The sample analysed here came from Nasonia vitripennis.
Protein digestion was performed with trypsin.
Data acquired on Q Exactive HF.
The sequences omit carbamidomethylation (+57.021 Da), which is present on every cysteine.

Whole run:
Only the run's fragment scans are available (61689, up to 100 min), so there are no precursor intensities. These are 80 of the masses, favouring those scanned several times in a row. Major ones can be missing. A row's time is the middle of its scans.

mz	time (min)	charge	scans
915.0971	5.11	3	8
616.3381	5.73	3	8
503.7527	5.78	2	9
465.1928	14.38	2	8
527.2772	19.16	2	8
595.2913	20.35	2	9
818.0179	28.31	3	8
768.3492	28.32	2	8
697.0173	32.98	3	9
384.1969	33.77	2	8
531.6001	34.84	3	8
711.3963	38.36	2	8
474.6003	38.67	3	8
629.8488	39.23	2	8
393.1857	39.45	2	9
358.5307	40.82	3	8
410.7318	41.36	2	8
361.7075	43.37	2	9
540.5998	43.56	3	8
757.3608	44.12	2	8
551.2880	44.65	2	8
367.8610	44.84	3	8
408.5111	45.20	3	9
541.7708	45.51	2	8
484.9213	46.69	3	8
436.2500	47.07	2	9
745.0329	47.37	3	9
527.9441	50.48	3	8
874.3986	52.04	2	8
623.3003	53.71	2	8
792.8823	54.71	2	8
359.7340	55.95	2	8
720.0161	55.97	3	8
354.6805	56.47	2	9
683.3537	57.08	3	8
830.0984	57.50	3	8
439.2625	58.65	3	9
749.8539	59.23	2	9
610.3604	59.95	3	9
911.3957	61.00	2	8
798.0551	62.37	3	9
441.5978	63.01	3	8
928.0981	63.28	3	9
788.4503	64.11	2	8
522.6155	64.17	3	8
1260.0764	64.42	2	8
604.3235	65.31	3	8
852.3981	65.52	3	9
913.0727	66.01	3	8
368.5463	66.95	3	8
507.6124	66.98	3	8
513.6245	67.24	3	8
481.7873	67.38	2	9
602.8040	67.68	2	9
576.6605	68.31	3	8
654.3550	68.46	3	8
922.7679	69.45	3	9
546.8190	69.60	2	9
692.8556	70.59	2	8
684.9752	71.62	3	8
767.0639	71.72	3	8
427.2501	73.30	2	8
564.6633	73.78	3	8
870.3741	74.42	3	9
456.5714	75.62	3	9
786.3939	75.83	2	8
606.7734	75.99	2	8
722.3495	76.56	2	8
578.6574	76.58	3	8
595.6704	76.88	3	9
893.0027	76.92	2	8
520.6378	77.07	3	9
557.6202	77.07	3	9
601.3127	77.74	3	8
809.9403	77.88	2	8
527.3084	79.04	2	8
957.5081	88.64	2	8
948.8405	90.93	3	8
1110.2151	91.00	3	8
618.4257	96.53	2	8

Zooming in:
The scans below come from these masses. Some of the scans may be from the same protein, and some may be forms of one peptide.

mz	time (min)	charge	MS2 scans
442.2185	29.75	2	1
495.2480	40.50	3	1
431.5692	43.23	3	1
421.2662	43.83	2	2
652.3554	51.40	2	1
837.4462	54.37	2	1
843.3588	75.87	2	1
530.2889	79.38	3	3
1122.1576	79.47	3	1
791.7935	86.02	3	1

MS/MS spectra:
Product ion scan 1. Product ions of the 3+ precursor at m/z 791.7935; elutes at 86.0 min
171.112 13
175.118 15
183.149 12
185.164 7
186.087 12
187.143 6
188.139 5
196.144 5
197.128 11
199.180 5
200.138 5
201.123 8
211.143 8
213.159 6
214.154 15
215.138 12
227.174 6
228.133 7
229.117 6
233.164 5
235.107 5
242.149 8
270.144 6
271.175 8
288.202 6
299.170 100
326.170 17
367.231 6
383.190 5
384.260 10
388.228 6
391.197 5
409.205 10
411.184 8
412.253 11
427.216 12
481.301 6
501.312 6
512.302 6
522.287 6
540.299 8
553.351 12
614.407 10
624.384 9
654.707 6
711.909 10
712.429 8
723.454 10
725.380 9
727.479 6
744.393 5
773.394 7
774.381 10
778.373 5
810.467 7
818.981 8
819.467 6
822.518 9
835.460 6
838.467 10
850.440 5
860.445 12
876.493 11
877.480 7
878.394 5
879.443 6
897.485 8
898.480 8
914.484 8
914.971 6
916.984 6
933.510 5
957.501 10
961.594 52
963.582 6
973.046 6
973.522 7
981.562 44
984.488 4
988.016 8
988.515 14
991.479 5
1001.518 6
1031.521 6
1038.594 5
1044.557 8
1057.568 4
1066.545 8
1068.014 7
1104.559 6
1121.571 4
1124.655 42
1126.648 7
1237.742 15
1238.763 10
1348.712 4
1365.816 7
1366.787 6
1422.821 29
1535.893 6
Marked peaks: {"175.12": "y1", "388.23": "y4", "501.31": "y5", "614.41": "y6", "727.48": "y7", "961.59": "y9", "481.30": "y9^2", "1124.66": "y10", "1237.74": "y11", "1365.82": "y12", "1422.82": "y13", "711.91": "y13^2", "1535.89": "y14", "818.98": "y15^2", "876.49": "y16^2", "981.56": "y18^2", "171.11": "b2", "299.17": "b3", "412.25": "b4", "838.47": "b8", "810.47": "y15-NH3^2", "973.05": "y18-NH3^2", "271.18": "a3", "384.26": "a4", "183.15": "int LP-CO", "186.09": "int GQ", "187.14": "int TI-CO", "197.13": "int TI-H2O", "199.18": "int LL-CO", "201.12": "int LD-CO", "211.14": "int LP", "214.15": "int QL-CO", "215.14": "int TI", "227.17": "int LL", "229.12": "int LD", "242.15": "int QL", "326.17": "int PLD", "427.22": "int PLDT", "540.30": "int PLDTI"}
Putative peptide: LGQLPLDTIGQIYPHLLLAAAR
Estimated confidence: secure, 99%
Lower-ranked matches: none
From: Importin N-terminal domain-containing protein (A0A7M7GB03)

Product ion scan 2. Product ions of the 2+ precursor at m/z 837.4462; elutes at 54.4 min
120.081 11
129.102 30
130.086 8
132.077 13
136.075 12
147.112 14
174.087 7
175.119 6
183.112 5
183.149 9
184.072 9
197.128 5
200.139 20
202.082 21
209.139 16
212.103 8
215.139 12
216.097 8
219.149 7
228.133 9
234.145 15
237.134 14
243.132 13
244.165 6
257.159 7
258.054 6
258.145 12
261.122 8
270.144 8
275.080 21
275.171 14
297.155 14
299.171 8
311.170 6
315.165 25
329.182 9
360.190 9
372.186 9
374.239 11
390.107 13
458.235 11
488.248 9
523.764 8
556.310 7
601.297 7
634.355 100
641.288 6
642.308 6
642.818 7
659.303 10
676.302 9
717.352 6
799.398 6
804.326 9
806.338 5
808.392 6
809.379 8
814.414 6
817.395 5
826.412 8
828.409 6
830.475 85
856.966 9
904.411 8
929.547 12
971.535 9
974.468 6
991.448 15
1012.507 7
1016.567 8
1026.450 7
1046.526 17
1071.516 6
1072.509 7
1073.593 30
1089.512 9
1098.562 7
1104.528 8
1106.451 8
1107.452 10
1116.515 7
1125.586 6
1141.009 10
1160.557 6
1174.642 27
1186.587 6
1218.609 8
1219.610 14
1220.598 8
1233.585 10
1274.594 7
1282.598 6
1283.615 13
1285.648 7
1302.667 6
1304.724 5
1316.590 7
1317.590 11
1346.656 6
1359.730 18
Marked peaks: {"147.11": "y1", "275.17": "y2", "374.24": "y3", "634.36": "y5", "830.48": "y7", "929.55": "y8", "1016.57": "y9", "1073.59": "y10", "1174.64": "y11", "1359.73": "y13", "202.08": "b2", "315.17": "b3", "372.19": "b4", "601.30": "b6", "129.10": "y1-H2O", "130.09": "y1-NH3", "257.16": "y2-H2O", "258.15": "y2-NH3", "184.07": "b2-H2O", "297.16": "b3-H2O", "641.29": "b7-NH3", "1283.62": "b13-NH3", "174.09": "a2", "197.13": "int VP", "200.14": "int VQ-CO", "228.13": "int VQ", "261.12": "int PY", "299.17": "int LGQ", "360.19": "int VPY", "488.25": "int PYVQ", "556.31": "int PVPYV", "136.08": "immonium Y"}
Putative peptide: NSLGQTGSVPVPYVQK
Estimated confidence: secure, 99%
Lower-ranked matches: none
From: Adapter molecule Crk (100119269, A0A7M7G2D6)

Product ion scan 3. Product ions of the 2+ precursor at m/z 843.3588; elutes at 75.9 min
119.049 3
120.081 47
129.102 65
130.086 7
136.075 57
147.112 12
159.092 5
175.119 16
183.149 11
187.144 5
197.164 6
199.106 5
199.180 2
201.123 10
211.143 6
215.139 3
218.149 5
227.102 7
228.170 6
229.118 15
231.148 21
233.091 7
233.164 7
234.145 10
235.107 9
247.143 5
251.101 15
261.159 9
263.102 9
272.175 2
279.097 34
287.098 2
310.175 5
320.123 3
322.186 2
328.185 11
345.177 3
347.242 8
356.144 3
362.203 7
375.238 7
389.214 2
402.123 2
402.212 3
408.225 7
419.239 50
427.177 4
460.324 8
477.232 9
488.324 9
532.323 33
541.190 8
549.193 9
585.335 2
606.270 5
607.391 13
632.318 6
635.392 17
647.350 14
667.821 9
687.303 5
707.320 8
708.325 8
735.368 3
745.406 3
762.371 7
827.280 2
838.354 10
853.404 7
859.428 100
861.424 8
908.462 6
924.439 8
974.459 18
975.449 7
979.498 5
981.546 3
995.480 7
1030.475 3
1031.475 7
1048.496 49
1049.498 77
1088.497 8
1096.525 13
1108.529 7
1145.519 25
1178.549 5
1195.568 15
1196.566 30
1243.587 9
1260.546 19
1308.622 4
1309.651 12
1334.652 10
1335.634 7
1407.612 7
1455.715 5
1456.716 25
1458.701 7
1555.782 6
Marked peaks: {"175.12": "y1", "322.19": "y2", "419.24": "y3", "532.32": "y4", "647.35": "y5", "762.37": "y6", "859.43": "y7", "974.46": "y8", "1088.50": "y9", "1145.52": "y10", "1260.55": "y11", "1407.61": "y12", "279.10": "b2", "541.19": "b4", "827.28": "b7", "402.21": "y3-NH3", "251.10": "a2", "287.10": "int DGN", "320.12": "int FDG", "402.12": "int DGND", "120.08": "immonium F", "136.08": "immonium Y"}
Putative peptide: YDFDGNDPDDLPFR
Estimated confidence: secure, 99%
Lower-ranked matches: none
From: Adapter molecule Crk (100119269, A0A7M7G2D6)
Likely co-fragmented peptide: KVFLFPLMTEDQSK, charge 2, m/z 841.94; its peaks: y1 147.11, b2 228.17, y2 234.15, y3 362.20, b3 375.24, y4 477.23, b4 488.32, y5 606.27, b5 635.39, y6 707.32, y7 838.35, y9 1048.50, y10 1195.57, y12 1455.72

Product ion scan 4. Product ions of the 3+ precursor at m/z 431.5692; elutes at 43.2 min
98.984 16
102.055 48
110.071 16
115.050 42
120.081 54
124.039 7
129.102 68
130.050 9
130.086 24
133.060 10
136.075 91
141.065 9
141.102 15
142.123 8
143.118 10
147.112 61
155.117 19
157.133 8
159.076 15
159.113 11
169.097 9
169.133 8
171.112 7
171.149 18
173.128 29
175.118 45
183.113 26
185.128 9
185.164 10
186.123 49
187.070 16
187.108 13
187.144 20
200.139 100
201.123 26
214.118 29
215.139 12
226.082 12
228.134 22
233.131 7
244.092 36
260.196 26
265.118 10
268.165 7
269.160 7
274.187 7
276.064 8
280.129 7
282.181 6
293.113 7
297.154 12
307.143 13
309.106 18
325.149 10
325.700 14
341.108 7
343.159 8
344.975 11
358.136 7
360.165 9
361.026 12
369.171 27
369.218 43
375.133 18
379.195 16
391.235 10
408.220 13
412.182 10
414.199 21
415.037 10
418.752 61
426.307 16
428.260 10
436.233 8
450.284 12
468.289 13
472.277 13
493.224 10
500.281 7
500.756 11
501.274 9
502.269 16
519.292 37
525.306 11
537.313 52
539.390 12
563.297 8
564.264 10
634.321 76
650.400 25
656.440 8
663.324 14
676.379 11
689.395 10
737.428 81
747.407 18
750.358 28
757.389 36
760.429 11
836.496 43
Marked peaks: {"175.12": "y1", "450.28": "y3", "537.31": "y4", "269.16": "y4^2", "650.40": "y5", "325.70": "y5^2", "737.43": "y6", "369.22": "y6^2", "836.50": "y7", "418.75": "y7^2", "468.29": "y8^2", "525.31": "y9^2", "115.05": "b2", "244.09": "b3", "358.14": "b4", "226.08": "b3-H2O", "341.11": "b4-NH3", "102.06": "immonium E", "120.08": "immonium F"}
Putative peptide: GGENVVSLSFKR
Estimated confidence: secure, 99%
Lower-ranked matches: none
From: Lysosome-associated membrane glycoprotein 5 (A0A7M7Q3K8)
Likely co-fragmented peptide: NLDQMLK, charge 2, m/z 431.23; its peaks: y1 147.11, b2 228.13, y2 260.20, b3 343.16, y3 391.24, y4 519.29, y5 634.32, y6 747.41

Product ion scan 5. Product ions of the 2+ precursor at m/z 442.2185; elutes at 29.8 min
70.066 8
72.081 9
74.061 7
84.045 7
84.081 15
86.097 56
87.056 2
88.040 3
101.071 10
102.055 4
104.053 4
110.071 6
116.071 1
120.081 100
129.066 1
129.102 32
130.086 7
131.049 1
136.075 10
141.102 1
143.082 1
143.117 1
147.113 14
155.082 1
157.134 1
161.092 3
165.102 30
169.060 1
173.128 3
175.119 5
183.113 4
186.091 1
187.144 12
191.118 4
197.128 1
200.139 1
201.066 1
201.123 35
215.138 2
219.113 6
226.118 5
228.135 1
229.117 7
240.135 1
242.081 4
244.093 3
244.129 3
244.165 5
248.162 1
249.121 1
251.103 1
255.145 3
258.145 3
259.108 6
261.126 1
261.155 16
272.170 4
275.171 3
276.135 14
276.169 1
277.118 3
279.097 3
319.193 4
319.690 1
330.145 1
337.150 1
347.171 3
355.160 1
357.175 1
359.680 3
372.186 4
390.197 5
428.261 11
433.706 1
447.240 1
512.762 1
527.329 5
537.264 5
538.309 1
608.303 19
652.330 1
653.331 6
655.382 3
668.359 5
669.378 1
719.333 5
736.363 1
Marked peaks: {"147.11": "y1", "261.16": "y2", "390.20": "y3", "537.26": "y4", "608.30": "y5", "736.36": "y6", "276.14": "b2", "347.17": "b3", "129.10": "y1-H2O", "130.09": "y1-NH3", "244.13": "y2-NH3", "372.19": "y3-H2O", "719.33": "y6-NH3", "359.68": "y6-H2O^2", "259.11": "b2-NH3", "330.15": "b3-NH3", "433.71": "precursor-NH3^2", "84.05": "immonium E-H2O", "84.08": "immonium K-NH3", "87.06": "immonium N", "101.07": "immonium Q", "102.06": "immonium E", "120.08": "immonium F"}
Putative peptide: FQAFENK
Estimated confidence: secure, 99%
Lower-ranked matches: none
From: Lysosome-associated membrane glycoprotein 5 (A0A7M7Q3K8)

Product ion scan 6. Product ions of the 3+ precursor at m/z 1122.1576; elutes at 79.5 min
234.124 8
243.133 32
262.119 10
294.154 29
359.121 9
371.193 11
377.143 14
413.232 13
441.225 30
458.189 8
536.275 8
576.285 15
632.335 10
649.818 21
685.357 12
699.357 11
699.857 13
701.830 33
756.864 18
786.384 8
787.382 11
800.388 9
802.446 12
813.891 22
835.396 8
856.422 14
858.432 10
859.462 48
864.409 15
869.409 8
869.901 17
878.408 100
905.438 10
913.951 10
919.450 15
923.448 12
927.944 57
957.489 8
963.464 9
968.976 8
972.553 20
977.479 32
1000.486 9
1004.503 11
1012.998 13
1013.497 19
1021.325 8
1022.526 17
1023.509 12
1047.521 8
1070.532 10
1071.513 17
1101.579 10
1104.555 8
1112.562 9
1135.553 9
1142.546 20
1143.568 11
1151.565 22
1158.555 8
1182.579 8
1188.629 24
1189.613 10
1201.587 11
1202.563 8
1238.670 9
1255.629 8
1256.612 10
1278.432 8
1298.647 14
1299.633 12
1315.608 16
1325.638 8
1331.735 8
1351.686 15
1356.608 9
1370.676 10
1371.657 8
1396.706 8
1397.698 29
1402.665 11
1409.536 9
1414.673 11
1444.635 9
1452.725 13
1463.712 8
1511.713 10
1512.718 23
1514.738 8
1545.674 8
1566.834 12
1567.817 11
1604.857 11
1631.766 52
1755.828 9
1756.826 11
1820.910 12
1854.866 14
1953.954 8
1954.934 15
Marked peaks: {"1409.54": "y12", "294.15": "b3", "441.23": "b4", "685.36": "b6", "786.38": "b7", "923.45": "b8", "1022.53": "b9", "1151.57": "b10", "576.29": "b10^2", "1298.65": "b11", "649.82": "b11^2", "1397.70": "b12", "699.36": "b12^2", "1512.72": "b13", "756.86": "b13^2", "813.89": "b14^2", "1755.83": "b15", "878.41": "b15^2", "1854.87": "b16", "927.94": "b16^2", "1953.95": "b17", "977.48": "b17^2", "1013.00": "b18^2", "243.13": "y2-H2O", "371.19": "y3-H2O", "905.44": "b8-H2O", "1004.50": "b9-H2O", "869.41": "b15-H2O^2", "869.90": "b15-NH3^2", "968.98": "b17-NH3^2", "413.23": "a4", "359.12": "int DNE", "458.19": "int VDNE", "699.86": "b12^2+i", "787.38": "b7+i", "1013.50": "b18^2+i", "1756.83": "b15+i"}
Putative peptide: VGHFPFTHVEFVDNEVVANEDCDDNSQEI with an M+2 precursor
Estimated confidence: favoured, 80%
Lower-ranked matches: VGHFPFTHVEFVDNEVVANEDCDDN(+0.98)SQEI with an M+1 precursor (outside chance, 10%); VGHFPFTHVEFVDNEVVAN(+0.98)EDCDDNSQEI with an M+1 precursor (outside chance, 10%)
The extra dalton could be deamidation or an isotope peak.
From: Adapter molecule Crk (100119269, A0A7M7G2D6)

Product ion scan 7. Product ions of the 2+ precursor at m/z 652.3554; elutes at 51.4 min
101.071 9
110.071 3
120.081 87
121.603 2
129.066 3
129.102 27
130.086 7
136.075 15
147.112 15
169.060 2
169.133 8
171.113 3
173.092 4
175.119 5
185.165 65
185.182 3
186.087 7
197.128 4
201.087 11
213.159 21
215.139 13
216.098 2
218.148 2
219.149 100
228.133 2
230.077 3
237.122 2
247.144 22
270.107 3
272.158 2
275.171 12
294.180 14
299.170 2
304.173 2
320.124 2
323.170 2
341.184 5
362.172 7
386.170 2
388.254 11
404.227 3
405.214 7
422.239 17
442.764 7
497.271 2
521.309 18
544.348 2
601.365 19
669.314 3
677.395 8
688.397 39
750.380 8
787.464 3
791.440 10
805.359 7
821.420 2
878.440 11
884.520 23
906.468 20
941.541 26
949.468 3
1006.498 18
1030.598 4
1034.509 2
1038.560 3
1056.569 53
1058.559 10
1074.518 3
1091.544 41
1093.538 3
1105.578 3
Marked peaks: {"147.11": "y1", "294.18": "y2", "422.24": "y3", "521.31": "y4", "677.40": "y6", "791.44": "y7", "906.47": "y8", "1091.54": "y10", "213.16": "b2", "129.10": "y1-H2O", "130.09": "y1-NH3", "404.23": "y3-H2O", "405.21": "y3-NH3", "1074.52": "y10-NH3", "185.17": "a2", "299.17": "int LGQ", "101.07": "immonium Q", "120.08": "immonium F"}
Putative peptide: VLGQDNGVVQFK
Estimated confidence: secure, 99%
Lower-ranked matches: none
From: Small ubiquitin-related modifier (100113961, A0A7M7G4Z4)
Likely co-fragmented peptide: FVDGPVSGGVIGAK, charge 2, m/z 651.86; its peaks: y2 218.15, b2 247.14, y3 275.17, b3 362.17, y4 388.25, y7 601.37, y8 688.40, y9 787.46, y10 884.52, y11 941.54, y12 1056.57

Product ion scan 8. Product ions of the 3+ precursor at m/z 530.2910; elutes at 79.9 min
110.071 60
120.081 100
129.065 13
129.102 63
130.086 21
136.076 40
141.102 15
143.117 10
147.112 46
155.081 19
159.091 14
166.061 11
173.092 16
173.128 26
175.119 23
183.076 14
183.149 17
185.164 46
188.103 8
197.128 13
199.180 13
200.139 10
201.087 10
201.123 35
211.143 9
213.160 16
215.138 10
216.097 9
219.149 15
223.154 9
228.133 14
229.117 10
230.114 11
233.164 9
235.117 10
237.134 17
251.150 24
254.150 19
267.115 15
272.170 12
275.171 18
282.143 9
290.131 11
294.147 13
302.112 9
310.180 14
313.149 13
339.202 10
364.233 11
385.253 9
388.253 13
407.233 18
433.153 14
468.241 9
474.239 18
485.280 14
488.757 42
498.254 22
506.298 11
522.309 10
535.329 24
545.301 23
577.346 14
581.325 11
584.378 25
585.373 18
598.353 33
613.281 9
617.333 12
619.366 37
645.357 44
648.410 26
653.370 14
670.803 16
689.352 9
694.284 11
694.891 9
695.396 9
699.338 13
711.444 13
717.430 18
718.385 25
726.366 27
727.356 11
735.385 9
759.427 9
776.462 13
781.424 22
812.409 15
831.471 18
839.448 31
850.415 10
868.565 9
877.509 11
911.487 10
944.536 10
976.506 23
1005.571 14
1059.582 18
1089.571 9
Marked peaks: {"147.11": "y1", "498.25": "y4", "613.28": "y5", "726.37": "y6", "839.45": "y7", "976.51": "y8", "488.76": "y8^2", "545.30": "y9^2", "645.36": "y11^2", "694.89": "y12^2", "201.09": "b2", "129.10": "y1-H2O", "130.09": "y1-NH3", "183.08": "b2-H2O", "282.14": "b3-H2O", "173.09": "a2", "364.23": "int LLH", "110.07": "immonium H", "136.08": "immonium Y", "695.40": "y12^2+i"}
Putative peptide: EAVSLLHLLDTSYK
Estimated confidence: secure, 99%
Lower-ranked matches: none
From: Importin N-terminal domain-containing protein (A0A7M7GB03)
Likely co-fragmented peptide: LVMWDILTGQEKR, charge 3, m/z 530.29; its peaks: y1 175.12, b2 213.16, y5 617.33, y6 718.39, y7 831.47, y9 1059.58

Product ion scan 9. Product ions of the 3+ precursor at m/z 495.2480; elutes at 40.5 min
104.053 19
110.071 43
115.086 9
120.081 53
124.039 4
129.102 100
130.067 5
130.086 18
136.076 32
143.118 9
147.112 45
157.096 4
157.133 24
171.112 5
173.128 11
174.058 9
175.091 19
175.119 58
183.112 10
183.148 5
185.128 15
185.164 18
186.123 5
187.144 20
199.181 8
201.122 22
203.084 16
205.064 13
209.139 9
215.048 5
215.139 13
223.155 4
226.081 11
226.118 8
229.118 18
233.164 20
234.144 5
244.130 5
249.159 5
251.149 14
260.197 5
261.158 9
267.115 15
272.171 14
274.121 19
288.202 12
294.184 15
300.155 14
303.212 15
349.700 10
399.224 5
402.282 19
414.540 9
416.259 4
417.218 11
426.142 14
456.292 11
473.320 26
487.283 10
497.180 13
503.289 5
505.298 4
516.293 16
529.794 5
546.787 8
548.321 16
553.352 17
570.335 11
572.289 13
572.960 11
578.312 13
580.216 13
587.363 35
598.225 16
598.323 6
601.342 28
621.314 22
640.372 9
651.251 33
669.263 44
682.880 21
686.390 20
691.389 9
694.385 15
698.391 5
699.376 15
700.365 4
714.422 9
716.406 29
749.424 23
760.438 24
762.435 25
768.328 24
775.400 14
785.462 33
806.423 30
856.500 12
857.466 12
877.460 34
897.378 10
Marked peaks: {"175.12": "y1", "303.21": "y2", "402.28": "y3", "473.32": "y4", "587.36": "y5", "294.18": "y5^2", "716.41": "y6", "529.79": "y10^2", "598.32": "y11^2", "399.22": "y11^3", "174.06": "b1", "426.14": "b3", "497.18": "b4", "598.23": "b5", "669.26": "b6", "768.33": "b7", "897.38": "b8", "456.29": "y4-NH3", "570.34": "y5-NH3", "698.39": "y6-H2O", "699.38": "y6-NH3", "349.70": "y6-H2O^2", "580.22": "b5-H2O", "651.25": "b6-H2O", "226.12": "int ATA-H2O", "244.13": "int ATA", "300.16": "int AVE", "104.05": "immonium M", "110.07": "immonium H"}
Putative peptide: (+42.01)-MDHATAVENAVKR
Estimated confidence: secure, 99%
Lower-ranked matches: none
From: Importin N-terminal domain-containing protein (A0A7M7GB03)

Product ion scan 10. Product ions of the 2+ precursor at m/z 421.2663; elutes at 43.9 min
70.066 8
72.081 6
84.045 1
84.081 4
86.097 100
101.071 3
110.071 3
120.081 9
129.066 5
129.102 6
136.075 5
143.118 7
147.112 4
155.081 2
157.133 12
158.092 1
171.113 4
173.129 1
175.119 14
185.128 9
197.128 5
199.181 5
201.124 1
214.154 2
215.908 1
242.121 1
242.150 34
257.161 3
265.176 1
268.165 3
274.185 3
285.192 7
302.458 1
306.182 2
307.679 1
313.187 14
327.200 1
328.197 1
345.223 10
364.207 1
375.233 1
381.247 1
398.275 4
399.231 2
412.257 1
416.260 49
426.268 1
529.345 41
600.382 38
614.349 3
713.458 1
Marked peaks: {"175.12": "y1", "274.19": "y2", "345.22": "y3", "416.26": "y4", "529.35": "y5", "265.18": "y5^2", "600.38": "y6", "129.07": "b2", "242.15": "b3", "313.19": "b4", "426.27": "b5", "158.09": "y1-NH3", "257.16": "y2-NH3", "328.20": "y3-NH3", "399.23": "y4-NH3", "101.07": "a2", "214.15": "a3", "285.19": "a4", "398.28": "a5", "412.26": "precursor-H2O^2", "143.12": "int GL-CO", "157.13": "int LA-CO", "171.11": "int GL", "185.13": "int LA", "327.20": "int AIAA", "72.08": "immonium V", "86.10": "immonium L/I"}
Putative peptide: AGLAIAAVR
Estimated confidence: secure, 99%
Lower-ranked matches: none
From: Small ubiquitin-related modifier (100113961, A0A7M7G4Z4)

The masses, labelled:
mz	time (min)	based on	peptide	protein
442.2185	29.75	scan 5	FQAFENK	Lysosome-associated membrane glycoprotein 5 (A0A7M7Q3K8)
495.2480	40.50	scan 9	(+42.01)-MDHATAVENAVKR	Importin N-terminal domain-containing protein (A0A7M7GB03)
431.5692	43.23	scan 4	GGENVVSLSFKR	Lysosome-associated membrane glycoprotein 5 (A0A7M7Q3K8)
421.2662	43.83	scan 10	AGLAIAAVR	Small ubiquitin-related modifier (A0A7M7G4Z4)
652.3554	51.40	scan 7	VLGQDNGVVQFK	Small ubiquitin-related modifier (A0A7M7G4Z4)
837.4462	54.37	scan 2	NSLGQTGSVPVPYVQK	Adapter molecule Crk (A0A7M7G2D6)
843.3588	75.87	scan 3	YDFDGNDPDDLPFR	Adapter molecule Crk (A0A7M7G2D6)
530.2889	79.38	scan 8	EAVSLLHLLDTSYK	Importin N-terminal domain-containing protein (A0A7M7GB03)
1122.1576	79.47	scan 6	VGHFPFTHVEFVDNEVVANEDCDDNSQEI with an M+2 precursor (uncertain)	Adapter molecule Crk (A0A7M7G2D6)
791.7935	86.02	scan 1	LGQLPLDTIGQIYPHLLLAAAR	Importin N-terminal domain-containing protein (A0A7M7GB03)

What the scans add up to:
- Scans 1, 8 and 9: 3 peptides of Importin N-terminal domain-containing protein (A0A7M7GB03). These scans cover residues 1-13, 219-240 and 716-729 of its 953 residues.
- Scans 2, 3 and 6: 3 peptides of Adapter molecule Crk (100119269, A0A7M7G2D6). These scans cover residues 116-129, 149-164 and 270-298 of its 298 residues.
- Scans 4 and 5: 2 peptides of Lysosome-associated membrane glycoprotein 5 (A0A7M7Q3K8). These scans cover residues 166-177 and 254-260 of its 313 residues.
- Scans 7 and 10: 2 peptides of Small ubiquitin-related modifier (100113961, A0A7M7G4Z4). These scans cover residues 18-29 and 47-55 of its 91 residues.